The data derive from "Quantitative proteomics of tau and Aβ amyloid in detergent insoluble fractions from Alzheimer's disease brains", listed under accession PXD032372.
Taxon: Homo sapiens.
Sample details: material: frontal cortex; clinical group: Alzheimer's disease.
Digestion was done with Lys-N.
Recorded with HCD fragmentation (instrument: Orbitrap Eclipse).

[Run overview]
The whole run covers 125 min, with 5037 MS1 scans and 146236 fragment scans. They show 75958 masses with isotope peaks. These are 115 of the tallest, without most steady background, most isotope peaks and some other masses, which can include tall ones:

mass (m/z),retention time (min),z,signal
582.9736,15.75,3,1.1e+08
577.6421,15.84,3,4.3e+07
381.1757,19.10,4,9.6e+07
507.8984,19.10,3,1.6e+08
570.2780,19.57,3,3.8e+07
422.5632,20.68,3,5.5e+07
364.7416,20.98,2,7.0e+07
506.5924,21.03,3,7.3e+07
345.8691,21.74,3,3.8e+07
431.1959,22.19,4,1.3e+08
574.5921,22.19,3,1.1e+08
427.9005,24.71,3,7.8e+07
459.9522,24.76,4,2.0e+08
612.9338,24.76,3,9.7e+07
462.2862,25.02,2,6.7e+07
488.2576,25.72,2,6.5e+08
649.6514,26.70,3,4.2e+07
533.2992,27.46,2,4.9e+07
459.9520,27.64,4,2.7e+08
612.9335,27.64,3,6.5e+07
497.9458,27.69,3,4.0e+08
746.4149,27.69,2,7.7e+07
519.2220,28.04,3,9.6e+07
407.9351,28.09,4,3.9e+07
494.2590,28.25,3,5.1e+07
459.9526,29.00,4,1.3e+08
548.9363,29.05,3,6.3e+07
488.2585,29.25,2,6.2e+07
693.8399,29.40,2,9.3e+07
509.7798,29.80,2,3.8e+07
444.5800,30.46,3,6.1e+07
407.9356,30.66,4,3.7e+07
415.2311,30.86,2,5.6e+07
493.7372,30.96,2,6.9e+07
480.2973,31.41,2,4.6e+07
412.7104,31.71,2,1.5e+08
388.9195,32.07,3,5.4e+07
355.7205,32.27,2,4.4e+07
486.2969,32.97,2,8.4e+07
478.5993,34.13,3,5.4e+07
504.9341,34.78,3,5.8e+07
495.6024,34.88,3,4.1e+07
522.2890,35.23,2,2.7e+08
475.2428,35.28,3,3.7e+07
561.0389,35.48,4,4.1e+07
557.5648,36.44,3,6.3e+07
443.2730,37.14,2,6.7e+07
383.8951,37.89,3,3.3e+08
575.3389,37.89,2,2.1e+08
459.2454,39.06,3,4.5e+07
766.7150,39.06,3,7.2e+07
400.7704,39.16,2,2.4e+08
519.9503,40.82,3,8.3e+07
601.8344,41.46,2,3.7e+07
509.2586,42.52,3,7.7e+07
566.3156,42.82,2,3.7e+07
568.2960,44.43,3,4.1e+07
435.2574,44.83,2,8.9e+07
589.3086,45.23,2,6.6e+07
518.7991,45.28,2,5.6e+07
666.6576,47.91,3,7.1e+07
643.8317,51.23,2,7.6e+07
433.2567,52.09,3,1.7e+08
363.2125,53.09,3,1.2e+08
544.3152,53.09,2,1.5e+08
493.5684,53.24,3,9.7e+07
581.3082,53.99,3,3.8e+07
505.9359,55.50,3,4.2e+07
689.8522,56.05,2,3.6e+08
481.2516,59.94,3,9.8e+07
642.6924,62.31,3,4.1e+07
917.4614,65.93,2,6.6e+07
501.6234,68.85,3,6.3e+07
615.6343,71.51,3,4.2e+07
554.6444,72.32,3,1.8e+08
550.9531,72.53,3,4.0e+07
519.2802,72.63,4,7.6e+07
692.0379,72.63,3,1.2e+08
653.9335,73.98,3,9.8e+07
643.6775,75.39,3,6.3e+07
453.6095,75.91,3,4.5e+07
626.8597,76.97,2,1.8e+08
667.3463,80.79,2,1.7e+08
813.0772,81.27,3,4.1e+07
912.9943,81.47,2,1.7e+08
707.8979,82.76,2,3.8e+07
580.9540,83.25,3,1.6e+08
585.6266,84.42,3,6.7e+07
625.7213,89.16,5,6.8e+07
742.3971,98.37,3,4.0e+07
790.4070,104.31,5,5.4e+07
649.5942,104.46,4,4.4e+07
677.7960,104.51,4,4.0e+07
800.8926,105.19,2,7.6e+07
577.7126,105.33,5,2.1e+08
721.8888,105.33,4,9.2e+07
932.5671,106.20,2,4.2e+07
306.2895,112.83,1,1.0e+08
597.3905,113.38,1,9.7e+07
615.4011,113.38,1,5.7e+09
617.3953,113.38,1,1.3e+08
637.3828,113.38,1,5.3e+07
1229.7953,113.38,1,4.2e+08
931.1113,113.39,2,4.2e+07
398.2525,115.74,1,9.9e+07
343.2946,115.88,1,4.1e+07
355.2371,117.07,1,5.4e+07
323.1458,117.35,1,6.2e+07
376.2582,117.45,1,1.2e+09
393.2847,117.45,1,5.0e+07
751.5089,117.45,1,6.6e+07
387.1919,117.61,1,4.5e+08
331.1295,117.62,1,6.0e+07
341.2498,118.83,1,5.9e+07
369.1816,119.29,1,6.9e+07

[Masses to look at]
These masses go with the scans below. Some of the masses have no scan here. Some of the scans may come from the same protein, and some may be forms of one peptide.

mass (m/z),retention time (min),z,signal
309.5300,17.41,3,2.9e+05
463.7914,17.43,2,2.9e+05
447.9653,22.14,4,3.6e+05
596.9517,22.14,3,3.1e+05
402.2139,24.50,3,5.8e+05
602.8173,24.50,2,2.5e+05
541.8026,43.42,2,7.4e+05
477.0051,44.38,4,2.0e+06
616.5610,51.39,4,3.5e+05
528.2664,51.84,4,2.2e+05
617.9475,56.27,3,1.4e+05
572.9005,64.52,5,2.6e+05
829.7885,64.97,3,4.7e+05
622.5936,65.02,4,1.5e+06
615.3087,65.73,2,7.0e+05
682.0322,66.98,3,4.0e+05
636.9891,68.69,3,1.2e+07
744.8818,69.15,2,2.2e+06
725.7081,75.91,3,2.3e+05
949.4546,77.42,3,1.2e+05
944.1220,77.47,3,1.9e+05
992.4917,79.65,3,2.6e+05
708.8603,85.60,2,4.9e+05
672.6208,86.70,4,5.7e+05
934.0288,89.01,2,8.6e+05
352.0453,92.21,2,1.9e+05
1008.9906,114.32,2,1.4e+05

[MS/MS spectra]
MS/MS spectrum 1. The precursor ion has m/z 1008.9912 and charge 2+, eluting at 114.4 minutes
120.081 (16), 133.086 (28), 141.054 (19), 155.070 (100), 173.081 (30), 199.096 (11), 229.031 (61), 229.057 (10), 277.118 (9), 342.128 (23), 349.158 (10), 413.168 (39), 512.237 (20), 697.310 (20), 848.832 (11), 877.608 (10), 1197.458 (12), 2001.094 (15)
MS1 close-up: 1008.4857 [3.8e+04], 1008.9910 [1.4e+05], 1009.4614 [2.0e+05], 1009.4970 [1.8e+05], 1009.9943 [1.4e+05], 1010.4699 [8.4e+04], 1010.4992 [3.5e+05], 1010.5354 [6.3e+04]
Assignment: [Acetyl]-SDPAVNAQLDGIISDFEAL
Assignment confidence: 0.60
Protein: Isoform 5 of Septin-9 (SEPTIN9, Q9UHD8-5), if the peptide is right
Fragment annotation: 413.168 = b4 | 342.128 = b3 | 512.237 = b5 | 697.310 = b7 | 120.081 = Imm-F

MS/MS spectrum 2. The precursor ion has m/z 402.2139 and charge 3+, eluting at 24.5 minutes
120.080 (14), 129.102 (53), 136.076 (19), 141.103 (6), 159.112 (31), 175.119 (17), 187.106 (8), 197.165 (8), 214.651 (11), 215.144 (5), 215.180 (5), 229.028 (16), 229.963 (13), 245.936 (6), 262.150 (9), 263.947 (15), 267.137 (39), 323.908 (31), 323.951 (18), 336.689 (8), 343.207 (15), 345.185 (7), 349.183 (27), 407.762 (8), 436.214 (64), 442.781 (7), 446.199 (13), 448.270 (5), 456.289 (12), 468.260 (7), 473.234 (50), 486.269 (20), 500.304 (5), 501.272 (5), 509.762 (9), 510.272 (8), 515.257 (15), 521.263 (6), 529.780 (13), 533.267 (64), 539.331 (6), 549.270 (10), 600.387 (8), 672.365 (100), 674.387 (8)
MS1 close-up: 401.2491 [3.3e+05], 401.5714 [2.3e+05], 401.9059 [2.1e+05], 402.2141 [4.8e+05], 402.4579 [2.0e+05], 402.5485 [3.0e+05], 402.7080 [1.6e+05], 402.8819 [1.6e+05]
Assignment: SVRITDPSSSR
Assignment confidence: 0.99
Protein: Lymphocyte antigen 6H (LY6H, O94772)
Fragment annotation: 672.365 = b6 | 533.267 = y5 | 436.214 = y4 | 267.137 = y5^2 | 159.112 = a2 | 349.183 = y3 | 486.269 = int. RITD | 175.119 = y1 | 515.257 = y5-H2O | 343.207 = b3 | 456.289 = b4 | 509.762 = y9^2 | 262.150 = y2 | 187.106 = b2 | 336.689 = b6^2 | 539.331 = b5-H2O

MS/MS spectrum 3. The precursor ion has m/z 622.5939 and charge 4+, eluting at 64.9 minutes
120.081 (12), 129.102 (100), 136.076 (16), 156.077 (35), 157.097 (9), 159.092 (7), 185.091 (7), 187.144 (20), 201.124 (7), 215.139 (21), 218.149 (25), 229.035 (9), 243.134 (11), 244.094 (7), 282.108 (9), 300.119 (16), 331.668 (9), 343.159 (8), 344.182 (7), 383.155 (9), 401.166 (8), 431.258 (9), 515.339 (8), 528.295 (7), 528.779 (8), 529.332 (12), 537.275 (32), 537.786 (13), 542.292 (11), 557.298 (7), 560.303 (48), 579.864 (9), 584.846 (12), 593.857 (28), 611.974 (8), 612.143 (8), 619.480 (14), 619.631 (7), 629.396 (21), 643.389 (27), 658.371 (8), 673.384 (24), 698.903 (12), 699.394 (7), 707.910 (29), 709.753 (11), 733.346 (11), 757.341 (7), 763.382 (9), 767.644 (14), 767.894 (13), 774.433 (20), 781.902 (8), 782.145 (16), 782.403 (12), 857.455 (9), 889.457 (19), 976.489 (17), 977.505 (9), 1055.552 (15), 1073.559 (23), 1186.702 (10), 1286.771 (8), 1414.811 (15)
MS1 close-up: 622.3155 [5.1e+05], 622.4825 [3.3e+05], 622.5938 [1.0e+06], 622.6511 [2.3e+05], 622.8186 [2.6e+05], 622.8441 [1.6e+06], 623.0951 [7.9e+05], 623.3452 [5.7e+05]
Assignment: KTLTGKTITLEVEPSDTIENVKA
Assignment confidence: 0.99
Protein: Ubiquitin-ribosomal protein eL40 fusion protein (UBA52, P62987) (or a close relative)
Fragment annotation: 560.303 = y5 | 537.275 = y10^2 | 707.910 = b13^2 | 593.857 = b11^2 | 643.389 = b12^2 | 218.149 = y2 | 673.384 = y6 | 215.139 = int. TL | 629.396 = b6 | 774.433 = y7 | 187.144 = int. TL-CO | 889.457 = y8 | 976.489 = y9 | 300.119 = int. PSD | 1414.811 = b13 | 529.332 = b10^2 | 698.903 = b13-H2O^2 | 584.846 = b11-H2O^2 | 542.292 = y5-H2O | 243.134 = int. LE | 1186.702 = b11 | 282.108 = int. PSD-H2O | 431.258 = y4 | 857.455 = b16^2 | 763.382 = y14-H2O^2 | 157.097 = int. PS-CO | 343.159 = int. ENV | 401.166 = int. PSDT | 185.091 = int. PS | 244.094 = int. EN | 344.182 = int. TLE | 699.394 = b13-NH3^2 | 201.124 = y2-NH3

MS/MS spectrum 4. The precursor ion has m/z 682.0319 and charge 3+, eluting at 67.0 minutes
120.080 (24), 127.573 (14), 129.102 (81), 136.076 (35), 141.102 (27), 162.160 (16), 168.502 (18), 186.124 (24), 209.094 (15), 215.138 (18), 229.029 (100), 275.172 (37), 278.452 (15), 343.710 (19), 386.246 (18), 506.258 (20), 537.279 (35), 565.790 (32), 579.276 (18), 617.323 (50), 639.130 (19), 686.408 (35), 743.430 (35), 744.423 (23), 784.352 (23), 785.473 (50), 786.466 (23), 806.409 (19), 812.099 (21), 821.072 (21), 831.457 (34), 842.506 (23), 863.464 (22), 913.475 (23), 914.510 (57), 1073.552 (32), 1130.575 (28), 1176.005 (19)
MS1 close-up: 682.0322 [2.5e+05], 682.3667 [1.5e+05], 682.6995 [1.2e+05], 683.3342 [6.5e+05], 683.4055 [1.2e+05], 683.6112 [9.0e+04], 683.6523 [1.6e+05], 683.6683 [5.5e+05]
Assignment: KTITLEVEPSDTIENVK[Carbamidomethyl]A
Assignment confidence: 0.35
Protein: Ubiquitin-ribosomal protein eL40 fusion protein (UBA52, P62987) (or a close relative), if the peptide is right
Fragment annotation: 914.510 = b8 | 785.473 = b7 | 617.323 = y5 | 275.172 = y2 | 686.408 = b6 | 831.457 = y7 | 565.790 = y10^2 | 1130.575 = y10 | 343.710 = b6^2

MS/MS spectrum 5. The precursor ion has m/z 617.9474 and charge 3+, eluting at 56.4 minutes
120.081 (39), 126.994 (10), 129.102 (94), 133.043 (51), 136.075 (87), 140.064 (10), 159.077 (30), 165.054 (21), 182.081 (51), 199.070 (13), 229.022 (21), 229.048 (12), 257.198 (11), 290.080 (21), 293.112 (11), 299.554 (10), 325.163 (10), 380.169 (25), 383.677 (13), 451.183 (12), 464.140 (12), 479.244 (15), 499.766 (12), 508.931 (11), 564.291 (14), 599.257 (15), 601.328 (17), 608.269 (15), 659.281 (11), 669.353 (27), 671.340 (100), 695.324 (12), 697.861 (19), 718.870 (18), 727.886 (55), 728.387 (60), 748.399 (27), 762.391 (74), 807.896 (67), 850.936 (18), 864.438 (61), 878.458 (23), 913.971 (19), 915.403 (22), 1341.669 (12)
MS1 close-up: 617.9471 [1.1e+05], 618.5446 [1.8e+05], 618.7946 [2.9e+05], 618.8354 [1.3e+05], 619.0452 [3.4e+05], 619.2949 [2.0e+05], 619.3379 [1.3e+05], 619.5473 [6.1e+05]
Assignment: no reliable match

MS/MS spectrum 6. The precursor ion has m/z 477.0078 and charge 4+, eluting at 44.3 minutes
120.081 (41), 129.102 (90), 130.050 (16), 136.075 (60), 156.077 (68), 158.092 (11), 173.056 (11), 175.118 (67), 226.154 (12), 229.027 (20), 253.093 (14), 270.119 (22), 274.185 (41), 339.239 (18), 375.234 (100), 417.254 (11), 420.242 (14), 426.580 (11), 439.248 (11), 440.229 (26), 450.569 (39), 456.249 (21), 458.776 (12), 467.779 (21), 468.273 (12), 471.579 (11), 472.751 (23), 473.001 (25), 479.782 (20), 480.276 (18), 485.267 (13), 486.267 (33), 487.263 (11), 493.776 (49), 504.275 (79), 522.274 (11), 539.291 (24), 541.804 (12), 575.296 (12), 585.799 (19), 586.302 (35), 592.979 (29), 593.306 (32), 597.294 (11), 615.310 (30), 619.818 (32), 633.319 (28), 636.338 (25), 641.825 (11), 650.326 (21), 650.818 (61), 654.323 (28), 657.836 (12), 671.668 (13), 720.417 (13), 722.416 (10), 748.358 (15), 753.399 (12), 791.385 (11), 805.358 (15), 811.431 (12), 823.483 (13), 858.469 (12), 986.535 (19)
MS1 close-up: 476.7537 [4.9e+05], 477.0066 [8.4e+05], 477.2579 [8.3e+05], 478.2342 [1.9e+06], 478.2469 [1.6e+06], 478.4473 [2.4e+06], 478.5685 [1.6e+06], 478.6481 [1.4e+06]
Assignment: KGNRPAILTYHDVGLNH
Assignment confidence: 0.90
Protein: Protein NDRG4 (NDRG4, Q9ULP0)
Fragment annotation: 156.077 = y1 | 136.075 = Imm-Y | 592.979 = y16^3 | 654.323 = y6 | 440.229 = y4 | 473.001 = prec-NH3^4 M+1 | 539.291 = y5 | 472.751 = prec-NH3^4 | 270.119 = y2 | 467.779 = b9-NH3^2 | 456.249 = b12^3 | 253.093 = y2-NH3 | 720.417 = b7-NH3 | 753.399 = b14-NH3^2 | 439.248 = b4-NH3 | 417.254 = b8-NH3^2 | 522.274 = y5-NH3 | 791.385 = y7

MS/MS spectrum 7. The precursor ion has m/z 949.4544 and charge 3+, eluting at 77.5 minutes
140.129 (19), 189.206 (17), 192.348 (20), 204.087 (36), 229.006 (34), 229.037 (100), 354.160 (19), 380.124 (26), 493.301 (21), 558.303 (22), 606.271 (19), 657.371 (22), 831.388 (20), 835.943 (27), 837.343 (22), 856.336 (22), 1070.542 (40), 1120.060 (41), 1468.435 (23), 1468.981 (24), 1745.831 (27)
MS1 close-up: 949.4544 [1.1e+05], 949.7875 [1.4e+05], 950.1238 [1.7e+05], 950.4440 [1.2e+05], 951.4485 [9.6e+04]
Assignment: KTLRC[Carbamidomethyl]PVM[Oxidation]LVVGDNAPAEDGVVEC[Carbamidomethyl]NS
Assignment confidence: 0.60
Protein: Protein NDRG4 (NDRG4, Q9ULP0), if the peptide is right
Fragment annotation: 1120.060 = b21^2 | 1070.542 = b20^2 | 835.943 = b15^2 | 380.124 = y3 | 558.303 = b9^2 | 657.371 = b11^2

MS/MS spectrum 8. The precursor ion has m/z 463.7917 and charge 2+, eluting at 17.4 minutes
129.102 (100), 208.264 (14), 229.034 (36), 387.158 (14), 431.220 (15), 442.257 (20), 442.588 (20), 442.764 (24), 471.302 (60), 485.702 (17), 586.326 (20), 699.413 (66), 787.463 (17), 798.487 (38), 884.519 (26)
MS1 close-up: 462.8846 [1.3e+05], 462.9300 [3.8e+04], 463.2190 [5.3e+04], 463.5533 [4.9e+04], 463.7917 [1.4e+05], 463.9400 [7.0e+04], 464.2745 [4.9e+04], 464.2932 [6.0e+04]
Assignment: KVIDPKRA
Assignment confidence: 0.99
Protein: Heterogeneous nuclear ribonucleoprotein D0 (HNRNPD, Q14103)
Fragment annotation: 699.413 = y6 | 471.302 = y4 | 798.487 = y7 | 586.326 = y5

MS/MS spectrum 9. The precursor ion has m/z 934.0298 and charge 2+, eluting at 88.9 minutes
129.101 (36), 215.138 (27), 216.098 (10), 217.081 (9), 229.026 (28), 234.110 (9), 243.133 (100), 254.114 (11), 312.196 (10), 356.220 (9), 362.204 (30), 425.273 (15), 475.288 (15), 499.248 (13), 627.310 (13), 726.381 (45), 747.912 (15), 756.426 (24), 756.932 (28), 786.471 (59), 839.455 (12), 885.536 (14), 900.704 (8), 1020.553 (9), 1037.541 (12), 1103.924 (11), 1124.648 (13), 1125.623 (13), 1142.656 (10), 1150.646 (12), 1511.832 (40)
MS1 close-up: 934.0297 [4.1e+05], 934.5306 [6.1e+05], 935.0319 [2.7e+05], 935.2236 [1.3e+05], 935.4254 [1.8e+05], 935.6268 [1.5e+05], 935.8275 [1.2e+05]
Assignment: IEIPSSVQQVPTIIKQS
Assignment confidence: 0.90
Protein: Neural cell adhesion molecule L1-like protein (CHL1, O00533)
Fragment annotation: 243.133 = b2 | 786.471 = y7 | 1511.832 = y14 | 362.204 = y3 | 756.932 = y14^2 M+1 | 215.138 = a2 | 756.426 = y14^2 | 475.288 = y4 | 747.912 = y14-NH3^2 | 425.273 = int. PTII | 885.536 = y8 | 1124.648 = y10-NH3 | 627.310 = int. PSSVQQ | 499.248 = int. PSSVQ | 216.098 = y2-H2O | 234.110 = y2 | 356.220 = b3 | 217.081 = y2-NH3

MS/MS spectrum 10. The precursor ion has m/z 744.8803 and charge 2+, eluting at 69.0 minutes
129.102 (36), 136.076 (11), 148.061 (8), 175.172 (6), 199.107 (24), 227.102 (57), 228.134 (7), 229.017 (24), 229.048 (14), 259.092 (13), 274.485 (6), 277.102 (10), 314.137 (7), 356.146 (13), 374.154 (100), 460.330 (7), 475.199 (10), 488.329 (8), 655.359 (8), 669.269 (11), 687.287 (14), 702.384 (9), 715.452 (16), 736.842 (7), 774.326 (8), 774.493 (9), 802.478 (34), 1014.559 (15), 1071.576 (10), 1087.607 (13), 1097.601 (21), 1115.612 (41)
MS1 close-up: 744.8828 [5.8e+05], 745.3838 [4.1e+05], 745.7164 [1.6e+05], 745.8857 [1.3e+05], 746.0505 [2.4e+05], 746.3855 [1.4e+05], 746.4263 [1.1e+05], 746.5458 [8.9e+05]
Assignment: KIFVGGLSPDTPEE
Assignment confidence: 0.99
Protein: Heterogeneous nuclear ribonucleoprotein D0 (HNRNPD, Q14103)
Fragment annotation: 374.154 = y3 | 227.102 = int. PE | 1115.612 = b11 | 802.478 = b8 | 199.107 = int. TP | 1097.601 = b11-H2O | 715.452 = b7 | 1014.559 = b10 | 687.287 = y6 | 356.146 = y3-H2O | 259.092 = y2-H2O | 669.269 = y6-H2O | 277.102 = y2 | 475.199 = y4 | 774.493 = a8 | 148.061 = y1 | 488.329 = b4 | 774.326 = y7 | 460.330 = a4 | 314.137 = int. PDT | 228.134 = int. GGL

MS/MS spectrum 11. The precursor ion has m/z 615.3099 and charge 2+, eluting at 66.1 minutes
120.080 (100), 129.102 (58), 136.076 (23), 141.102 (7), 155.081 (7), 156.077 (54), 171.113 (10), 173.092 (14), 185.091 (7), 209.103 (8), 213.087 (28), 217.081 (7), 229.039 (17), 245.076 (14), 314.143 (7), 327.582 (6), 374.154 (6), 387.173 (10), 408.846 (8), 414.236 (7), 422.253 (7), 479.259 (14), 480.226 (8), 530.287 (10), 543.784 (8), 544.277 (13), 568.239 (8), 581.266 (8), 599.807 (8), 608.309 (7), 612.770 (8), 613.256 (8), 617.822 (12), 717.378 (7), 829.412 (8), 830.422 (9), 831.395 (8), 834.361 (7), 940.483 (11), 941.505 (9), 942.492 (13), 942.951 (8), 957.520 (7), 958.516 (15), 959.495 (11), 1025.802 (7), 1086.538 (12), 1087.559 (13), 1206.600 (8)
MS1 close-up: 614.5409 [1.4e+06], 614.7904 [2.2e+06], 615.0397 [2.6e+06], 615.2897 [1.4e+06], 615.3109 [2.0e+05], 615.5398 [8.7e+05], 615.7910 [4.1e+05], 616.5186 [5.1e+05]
Assignment: no peptide assigned

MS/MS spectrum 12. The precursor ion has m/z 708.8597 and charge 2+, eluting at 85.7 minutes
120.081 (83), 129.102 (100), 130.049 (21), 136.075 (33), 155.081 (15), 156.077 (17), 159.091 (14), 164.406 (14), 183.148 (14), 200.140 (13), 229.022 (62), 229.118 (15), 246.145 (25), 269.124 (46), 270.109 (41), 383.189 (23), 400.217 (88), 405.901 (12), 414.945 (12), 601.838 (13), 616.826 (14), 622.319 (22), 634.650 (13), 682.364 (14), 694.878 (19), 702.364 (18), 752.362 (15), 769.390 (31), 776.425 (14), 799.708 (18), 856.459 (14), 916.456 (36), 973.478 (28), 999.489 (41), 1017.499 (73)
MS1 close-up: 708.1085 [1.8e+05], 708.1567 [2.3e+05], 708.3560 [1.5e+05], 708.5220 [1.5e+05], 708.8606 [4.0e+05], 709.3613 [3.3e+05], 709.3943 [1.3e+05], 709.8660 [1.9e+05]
Assignment: KGTAYTFFTPGNL
Assignment confidence: 0.90
Protein: Probable ATP-dependent RNA helicase DDX17 (DDX17, Q92841)
Fragment annotation: 400.217 = y4 | 120.081 = Imm-F | 1017.499 = b9 | 269.124 = int. PGN | 999.489 = b9-H2O | 916.456 = b8 | 136.075 = Imm-Y | 769.390 = b7 | 246.145 = y2 | 383.189 = y4-NH3 | 622.319 = b6 | 155.081 = int. PG | 752.362 = b7-NH3 | 229.118 = y2-NH3

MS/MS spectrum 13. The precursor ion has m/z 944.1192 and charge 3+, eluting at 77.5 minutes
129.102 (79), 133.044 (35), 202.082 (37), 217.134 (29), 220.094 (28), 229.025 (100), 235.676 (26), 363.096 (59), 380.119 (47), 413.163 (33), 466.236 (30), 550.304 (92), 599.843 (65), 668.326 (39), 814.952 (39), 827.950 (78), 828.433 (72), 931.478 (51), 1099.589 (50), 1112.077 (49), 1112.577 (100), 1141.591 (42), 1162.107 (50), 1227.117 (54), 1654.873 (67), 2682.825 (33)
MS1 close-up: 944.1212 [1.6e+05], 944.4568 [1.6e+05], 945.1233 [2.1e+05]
Assignment: KTLRC[Carbamidomethyl]PVMLVVGDNAPAEDGVVEC[Carbamidomethyl]NS
Assignment confidence: 0.60
Protein: Protein NDRG4 (NDRG4, Q9ULP0), if the peptide is right
Fragment annotation: 1112.577 = b21^2 M+1 | 550.304 = b9^2 | 827.950 = b15^2 | 1654.873 = b15 | 599.843 = b10^2 | 363.096 = y3-NH3 | 1112.077 = b21^2 | 380.119 = y3 | 202.082 = y2-H2O | 133.044 = Imm-C(cam) | 413.163 = int. PAED | 220.094 = y2

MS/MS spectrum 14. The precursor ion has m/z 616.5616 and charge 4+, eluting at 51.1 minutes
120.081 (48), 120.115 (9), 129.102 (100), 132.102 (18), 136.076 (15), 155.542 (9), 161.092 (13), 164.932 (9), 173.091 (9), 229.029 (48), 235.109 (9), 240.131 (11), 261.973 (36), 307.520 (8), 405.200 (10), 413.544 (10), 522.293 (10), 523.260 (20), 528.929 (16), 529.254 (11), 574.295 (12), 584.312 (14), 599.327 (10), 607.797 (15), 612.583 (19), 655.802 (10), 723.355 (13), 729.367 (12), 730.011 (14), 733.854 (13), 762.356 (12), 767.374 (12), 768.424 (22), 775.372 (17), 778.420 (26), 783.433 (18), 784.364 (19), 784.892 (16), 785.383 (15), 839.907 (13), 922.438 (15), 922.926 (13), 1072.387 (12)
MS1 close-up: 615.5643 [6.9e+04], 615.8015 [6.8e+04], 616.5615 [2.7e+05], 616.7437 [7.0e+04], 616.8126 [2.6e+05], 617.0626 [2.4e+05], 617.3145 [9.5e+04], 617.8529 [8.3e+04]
Assignment: KEGTKEAHDRAENTQFVKDFL
Assignment confidence: 0.90
Protein: Heme oxygenase 2 (HMOX2, P30519)
Fragment annotation: 120.081 = Imm-F | 768.424 = y6 | 523.260 = b14^3 | 784.364 = b14^2 | 132.102 = y1 | 775.372 = b14-H2O^2 | 733.854 = b13^2 | 839.907 = b15-NH3^2 | 240.131 = b2-H2O | 522.293 = y4

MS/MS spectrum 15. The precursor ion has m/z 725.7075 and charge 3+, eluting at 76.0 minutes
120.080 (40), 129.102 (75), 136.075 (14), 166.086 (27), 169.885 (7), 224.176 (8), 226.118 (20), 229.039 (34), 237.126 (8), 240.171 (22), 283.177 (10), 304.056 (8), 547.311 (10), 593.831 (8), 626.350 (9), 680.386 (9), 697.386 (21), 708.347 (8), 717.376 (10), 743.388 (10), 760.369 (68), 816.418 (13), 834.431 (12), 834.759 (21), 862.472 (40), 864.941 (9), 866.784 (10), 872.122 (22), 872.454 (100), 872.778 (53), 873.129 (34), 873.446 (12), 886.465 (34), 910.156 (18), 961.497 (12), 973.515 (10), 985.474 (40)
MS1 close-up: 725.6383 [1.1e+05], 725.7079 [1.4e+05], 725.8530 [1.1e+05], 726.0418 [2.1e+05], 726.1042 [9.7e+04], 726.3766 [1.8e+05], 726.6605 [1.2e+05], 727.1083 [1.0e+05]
Assignment: KMADSGGLPQVTQPGKLTEAF
Assignment confidence: 0.90
Protein: Protein NDRG4 (NDRG4, Q9ULP0)
Fragment annotation: 760.369 = b8 | 862.472 = y8 | 120.080 = Imm-F | 985.474 = b10 | 166.086 = y1 | 961.497 = b19-NH3^2 | 283.177 = int. PGK | 973.515 = y9-NH3 | 626.350 = int. PGKLTE | 237.126 = y2

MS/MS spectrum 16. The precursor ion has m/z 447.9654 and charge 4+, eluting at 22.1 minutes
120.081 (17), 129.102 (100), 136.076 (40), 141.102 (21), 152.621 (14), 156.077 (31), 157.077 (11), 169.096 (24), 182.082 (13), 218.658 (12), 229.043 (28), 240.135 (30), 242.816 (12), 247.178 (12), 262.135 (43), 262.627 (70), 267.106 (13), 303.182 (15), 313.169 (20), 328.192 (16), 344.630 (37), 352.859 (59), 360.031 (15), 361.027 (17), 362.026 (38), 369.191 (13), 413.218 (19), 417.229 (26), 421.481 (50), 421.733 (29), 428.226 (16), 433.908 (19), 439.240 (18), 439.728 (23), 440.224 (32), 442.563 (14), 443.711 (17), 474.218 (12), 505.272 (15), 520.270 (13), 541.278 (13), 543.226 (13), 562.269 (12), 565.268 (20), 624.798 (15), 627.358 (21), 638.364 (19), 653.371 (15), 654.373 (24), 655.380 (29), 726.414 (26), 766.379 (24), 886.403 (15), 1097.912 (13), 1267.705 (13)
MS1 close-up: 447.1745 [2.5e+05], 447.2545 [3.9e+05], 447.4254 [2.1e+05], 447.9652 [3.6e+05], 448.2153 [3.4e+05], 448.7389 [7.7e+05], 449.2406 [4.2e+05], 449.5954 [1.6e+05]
Assignment: KESESVDKVMDQKEH
Assignment confidence: 0.90
Protein: Heterogeneous nuclear ribonucleoprotein D0 (HNRNPD, Q14103)
Fragment annotation: 262.627 = y4-NH3^2 | 262.135 = y4-H2O^2 | 156.077 = y1 | 240.135 = b2-H2O | 565.268 = y9^2 | 413.218 = y3 | 443.711 = y7^2 | 886.403 = y7 | 624.798 = b11^2 | 541.278 = y4 | 267.106 = y2-H2O | 474.218 = b4

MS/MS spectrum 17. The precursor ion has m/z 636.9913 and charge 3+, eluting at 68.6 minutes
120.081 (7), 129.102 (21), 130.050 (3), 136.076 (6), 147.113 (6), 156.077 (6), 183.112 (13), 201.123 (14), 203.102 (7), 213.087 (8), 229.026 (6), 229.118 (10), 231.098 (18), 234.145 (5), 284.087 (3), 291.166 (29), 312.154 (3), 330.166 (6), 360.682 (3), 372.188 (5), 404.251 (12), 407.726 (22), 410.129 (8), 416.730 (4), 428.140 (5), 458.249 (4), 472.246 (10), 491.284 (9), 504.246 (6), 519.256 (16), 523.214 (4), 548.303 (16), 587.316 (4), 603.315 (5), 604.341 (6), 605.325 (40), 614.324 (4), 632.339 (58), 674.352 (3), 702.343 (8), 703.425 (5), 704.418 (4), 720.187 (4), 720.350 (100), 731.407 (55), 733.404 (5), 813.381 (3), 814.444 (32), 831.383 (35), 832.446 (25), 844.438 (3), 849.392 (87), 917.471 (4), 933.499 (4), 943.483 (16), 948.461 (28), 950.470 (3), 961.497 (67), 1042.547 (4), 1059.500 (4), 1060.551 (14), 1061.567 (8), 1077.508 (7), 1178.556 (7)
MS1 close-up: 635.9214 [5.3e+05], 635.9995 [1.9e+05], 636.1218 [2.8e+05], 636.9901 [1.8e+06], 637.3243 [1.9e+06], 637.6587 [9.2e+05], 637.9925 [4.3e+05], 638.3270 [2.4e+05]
Assignment: not identified

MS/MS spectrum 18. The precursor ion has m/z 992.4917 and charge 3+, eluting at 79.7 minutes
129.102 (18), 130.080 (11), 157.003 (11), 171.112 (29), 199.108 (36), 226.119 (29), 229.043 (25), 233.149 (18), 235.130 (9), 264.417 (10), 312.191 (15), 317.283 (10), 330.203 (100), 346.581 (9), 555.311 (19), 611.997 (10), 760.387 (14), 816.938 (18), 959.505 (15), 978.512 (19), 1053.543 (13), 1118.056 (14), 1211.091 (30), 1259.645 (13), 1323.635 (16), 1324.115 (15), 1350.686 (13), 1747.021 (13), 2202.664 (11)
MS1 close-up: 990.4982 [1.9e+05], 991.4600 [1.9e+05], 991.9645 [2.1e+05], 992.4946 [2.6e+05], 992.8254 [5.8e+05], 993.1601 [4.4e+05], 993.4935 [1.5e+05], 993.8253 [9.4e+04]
Assignment: KKPQSAVYSTGSN[Deamidated]GILLC[Carbamidomethyl]EAEGEPQPTI
Assignment confidence: 0.85
Competing matches: KKPQ[Deamidated]SAVYSTGSNGILLC[Carbamidomethyl]EAEGEPQPTI, 0.05
These differ only in where the modification sits.
Protein: Neural cell adhesion molecule L1-like protein (CHL1, O00533)
Fragment annotation for the leading candidate: 330.203 = y3 | 199.108 = int. PT | 1211.091 = b23^2 | 171.112 = int. AV | 226.119 = int. PQ | 555.311 = y5 | 816.938 = b16^2 | 233.149 = y2 | 129.102 = b2^2 | 1323.635 = b25^2 | 312.191 = y3-H2O | 760.387 = b15^2 | 1118.056 = b21^2 | 1053.543 = b20^2

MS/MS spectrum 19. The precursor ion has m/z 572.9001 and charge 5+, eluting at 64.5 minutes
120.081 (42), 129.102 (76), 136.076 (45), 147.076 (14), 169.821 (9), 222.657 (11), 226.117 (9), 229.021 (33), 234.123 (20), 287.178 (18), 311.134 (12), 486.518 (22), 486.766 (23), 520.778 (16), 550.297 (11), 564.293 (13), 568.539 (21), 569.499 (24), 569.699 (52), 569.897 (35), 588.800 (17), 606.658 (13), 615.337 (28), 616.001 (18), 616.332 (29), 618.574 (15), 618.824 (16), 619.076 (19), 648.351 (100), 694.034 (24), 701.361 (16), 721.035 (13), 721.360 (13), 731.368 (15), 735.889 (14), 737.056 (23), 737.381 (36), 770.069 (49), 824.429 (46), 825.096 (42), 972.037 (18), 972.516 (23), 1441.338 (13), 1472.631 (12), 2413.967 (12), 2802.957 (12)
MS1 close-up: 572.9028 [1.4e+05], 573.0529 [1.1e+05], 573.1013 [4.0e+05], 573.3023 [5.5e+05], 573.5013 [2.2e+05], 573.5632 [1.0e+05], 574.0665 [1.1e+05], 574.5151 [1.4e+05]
Assignment: KNFYVEHPEVARLTPYEVDELRR
Assignment confidence: 0.90
Protein: Probable ATP-dependent RNA helicase DDX17 (DDX17, Q92841)
Fragment annotation: 648.351 = y16^3 | 569.699 = prec-NH3^5 M+1 | 770.069 = y19^3 | 824.429 = y20^3 | 136.076 = Imm-Y | 120.081 = Imm-F | 569.897 = prec-NH3^5 M+2 | 616.332 = y15^3 M+1 | 569.499 = prec-NH3^5 | 694.034 = y17^3 | 737.056 = y18^3 | 616.001 = y15^3 | 972.037 = y16^2 | 287.178 = y4^2 | 588.800 = y9^2 | 735.889 = b12^2 | 222.657 = y3^2 | 226.117 = b2-NH3

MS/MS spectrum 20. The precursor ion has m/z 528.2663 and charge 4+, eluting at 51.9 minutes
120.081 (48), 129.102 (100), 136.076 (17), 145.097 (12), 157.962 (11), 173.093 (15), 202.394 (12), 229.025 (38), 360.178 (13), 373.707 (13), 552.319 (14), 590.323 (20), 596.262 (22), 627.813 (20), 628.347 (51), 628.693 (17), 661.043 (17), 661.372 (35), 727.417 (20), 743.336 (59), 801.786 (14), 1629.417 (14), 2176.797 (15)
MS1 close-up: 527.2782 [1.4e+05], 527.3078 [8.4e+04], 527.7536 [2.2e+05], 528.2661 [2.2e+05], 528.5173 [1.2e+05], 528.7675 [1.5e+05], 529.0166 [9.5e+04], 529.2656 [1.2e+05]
Assignment: KKTVQGPPTSDDIFEREY
Assignment confidence: 0.60
Protein: Ornithine aminotransferase, mitochondrial (OAT, P04181), if the peptide is right
Fragment annotation: 129.102 = b2^2 | 743.336 = y5 | 120.081 = Imm-F | 596.262 = y4 | 627.813 = b12^2 | 136.076 = Imm-Y

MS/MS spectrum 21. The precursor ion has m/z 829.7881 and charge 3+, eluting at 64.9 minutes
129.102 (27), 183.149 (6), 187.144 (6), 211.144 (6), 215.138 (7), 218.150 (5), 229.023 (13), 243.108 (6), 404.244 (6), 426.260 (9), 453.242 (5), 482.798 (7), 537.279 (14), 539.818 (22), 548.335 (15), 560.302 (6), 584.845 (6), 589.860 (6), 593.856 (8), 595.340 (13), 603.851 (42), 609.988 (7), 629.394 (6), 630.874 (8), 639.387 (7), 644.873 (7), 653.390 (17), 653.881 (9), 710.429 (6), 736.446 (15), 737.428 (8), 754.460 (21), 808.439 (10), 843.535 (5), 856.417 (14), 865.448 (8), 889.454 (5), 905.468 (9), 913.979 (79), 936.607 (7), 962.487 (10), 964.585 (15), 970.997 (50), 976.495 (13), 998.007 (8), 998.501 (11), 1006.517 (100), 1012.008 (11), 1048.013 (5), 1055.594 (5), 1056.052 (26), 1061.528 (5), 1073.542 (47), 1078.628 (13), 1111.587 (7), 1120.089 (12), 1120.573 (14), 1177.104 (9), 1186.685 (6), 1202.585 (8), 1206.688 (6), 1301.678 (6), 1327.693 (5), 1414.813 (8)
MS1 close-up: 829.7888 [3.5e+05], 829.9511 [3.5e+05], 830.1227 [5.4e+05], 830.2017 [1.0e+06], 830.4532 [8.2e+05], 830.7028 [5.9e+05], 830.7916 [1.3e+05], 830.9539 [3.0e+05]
Same neutral mass as scan 3, at another charge and at about the same time. The peaks in common include scan 3's b11, b11^2, b13, y2, y5, y8, y9 and y10^2.
Assignment: KTLTGKTITLEVEPSDTIENVKA
Assignment confidence: 0.90
Protein: Ubiquitin-ribosomal protein eL40 fusion protein (UBA52, P62987) (or a close relative)
Fragment annotation: 1073.542 = y10 | 537.279 = y10^2 | 976.495 = y9 | 1202.585 = y11 | 1414.813 = b13 | 593.856 = b11^2 | 560.302 = y5 | 629.394 = b6 | 1301.678 = y12 | 1186.685 = b11 | 584.845 = b11-H2O^2 | 843.535 = b8 | 889.454 = y8 | 218.150 = y2

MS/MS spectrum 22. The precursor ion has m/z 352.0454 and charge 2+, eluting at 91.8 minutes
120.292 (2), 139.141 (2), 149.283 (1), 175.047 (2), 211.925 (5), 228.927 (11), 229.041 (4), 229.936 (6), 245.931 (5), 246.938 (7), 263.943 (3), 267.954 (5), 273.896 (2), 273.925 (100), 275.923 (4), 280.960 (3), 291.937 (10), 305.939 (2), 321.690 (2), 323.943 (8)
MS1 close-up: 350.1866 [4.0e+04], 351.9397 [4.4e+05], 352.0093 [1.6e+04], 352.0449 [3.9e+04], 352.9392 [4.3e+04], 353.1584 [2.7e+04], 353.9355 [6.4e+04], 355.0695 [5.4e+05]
Assignment: unknown

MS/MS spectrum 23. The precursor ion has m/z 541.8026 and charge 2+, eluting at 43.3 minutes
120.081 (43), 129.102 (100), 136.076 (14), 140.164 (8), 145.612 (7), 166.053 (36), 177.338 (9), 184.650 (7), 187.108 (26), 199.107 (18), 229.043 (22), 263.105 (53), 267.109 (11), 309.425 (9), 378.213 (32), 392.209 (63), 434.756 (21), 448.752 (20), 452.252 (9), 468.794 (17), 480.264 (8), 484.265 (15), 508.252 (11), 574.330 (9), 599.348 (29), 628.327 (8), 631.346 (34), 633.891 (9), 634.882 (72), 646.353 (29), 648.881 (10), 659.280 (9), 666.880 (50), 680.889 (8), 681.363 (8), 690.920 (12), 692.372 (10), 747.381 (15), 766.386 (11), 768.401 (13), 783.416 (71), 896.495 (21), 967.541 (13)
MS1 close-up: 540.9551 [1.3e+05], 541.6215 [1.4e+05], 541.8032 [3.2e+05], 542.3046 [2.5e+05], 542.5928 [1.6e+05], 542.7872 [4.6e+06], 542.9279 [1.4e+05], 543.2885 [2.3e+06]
Assignment: KFLQEHLAP
Assignment confidence: 0.80
Protein: Isovaleryl-CoA dehydrogenase, mitochondrial (IVD, P26440), if the peptide is right
Fragment annotation: 783.416 = b6 | 392.209 = b6^2 | 120.081 = Imm-F | 646.353 = b5 | 187.108 = y2 | 896.495 = b7 | 448.752 = b7^2 | 484.265 = b8^2 | 967.541 = b8 | 766.386 = b6-NH3 | 508.252 = int. LQEH

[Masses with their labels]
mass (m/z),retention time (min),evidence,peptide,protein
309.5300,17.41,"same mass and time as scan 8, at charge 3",KVIDPKRA,HNRNPD
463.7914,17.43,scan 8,KVIDPKRA,HNRNPD
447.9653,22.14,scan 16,KESESVDKVMDQKEH,HNRNPD
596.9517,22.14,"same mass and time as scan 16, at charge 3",KESESVDKVMDQKEH,HNRNPD
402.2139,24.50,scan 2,SVRITDPSSSR,LY6H
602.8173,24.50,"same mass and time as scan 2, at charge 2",SVRITDPSSSR,LY6H
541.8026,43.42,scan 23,KFLQEHLAP (uncertain),"IVD, if the peptide is right"
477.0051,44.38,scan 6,KGNRPAILTYHDVGLNH,NDRG4
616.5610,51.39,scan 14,KEGTKEAHDRAENTQFVKDFL,HMOX2
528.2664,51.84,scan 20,KKTVQGPPTSDDIFEREY (uncertain),"OAT, if the peptide is right"
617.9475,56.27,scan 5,unknown,-
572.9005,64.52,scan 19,KNFYVEHPEVARLTPYEVDELRR,DDX17
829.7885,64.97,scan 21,KTLTGKTITLEVEPSDTIENVKA,UBA52 (or a close relative)
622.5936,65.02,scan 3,KTLTGKTITLEVEPSDTIENVKA,UBA52 (or a close relative)
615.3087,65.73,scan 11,unknown,-
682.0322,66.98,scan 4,KTITLEVEPSDTIENVK[Carbamidomethyl]A (only a guess),"UBA52 (or a close relative), if the peptide is right"
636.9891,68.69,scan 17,unknown,-
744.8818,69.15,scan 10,KIFVGGLSPDTPEE,HNRNPD
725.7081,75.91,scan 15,KMADSGGLPQVTQPGKLTEAF,NDRG4
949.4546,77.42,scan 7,KTLRC[Carbamidomethyl]PVM[Oxidation]LVVGDNAPAEDGVVEC[Carbamidomethyl]NS (uncertain),"NDRG4, if the peptide is right"
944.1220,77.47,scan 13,KTLRC[Carbamidomethyl]PVMLVVGDNAPAEDGVVEC[Carbamidomethyl]NS (uncertain),"NDRG4, if the peptide is right"
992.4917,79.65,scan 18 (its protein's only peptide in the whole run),KKPQSAVYSTGSN[Deamidated]GILLC[Carbamidomethyl]EAEGEPQPTI (site uncertain),CHL1 (rests on one peptide)
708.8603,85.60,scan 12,KGTAYTFFTPGNL,DDX17
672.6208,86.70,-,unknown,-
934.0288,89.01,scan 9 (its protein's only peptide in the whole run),IEIPSSVQQVPTIIKQS,CHL1 (rests on one peptide)
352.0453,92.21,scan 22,unknown,-
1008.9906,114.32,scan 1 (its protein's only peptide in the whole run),[Acetyl]-SDPAVNAQLDGIISDFEAL (uncertain),"SEPTIN9, if the peptide is right (rests on one peptide)"

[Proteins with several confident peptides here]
- Scans 6 and 15: 2 peptides of Protein NDRG4 (NDRG4, Q9ULP0). These scans cover residues 27-43 and 259-279 of its 352 residues. Scans 7 and 13 may belong here too.
- Scans 8, 10 and 16: 3 peptides of Heterogeneous nuclear ribonucleoprotein D0 (HNRNPD, Q14103). These scans cover residues 146-160, 165-172 and 183-196 of its 355 residues.
- Scans 9 and 18: 2 peptides of Neural cell adhesion molecule L1-like protein (CHL1, O00533). These scans cover residues 25-41 and 335-362 of its 1208 residues.
- Scans 12 and 19: 2 peptides of Probable ATP-dependent RNA helicase DDX17 (DDX17, Q92841). These scans cover residues 132-154 and 515-527 of its 729 residues.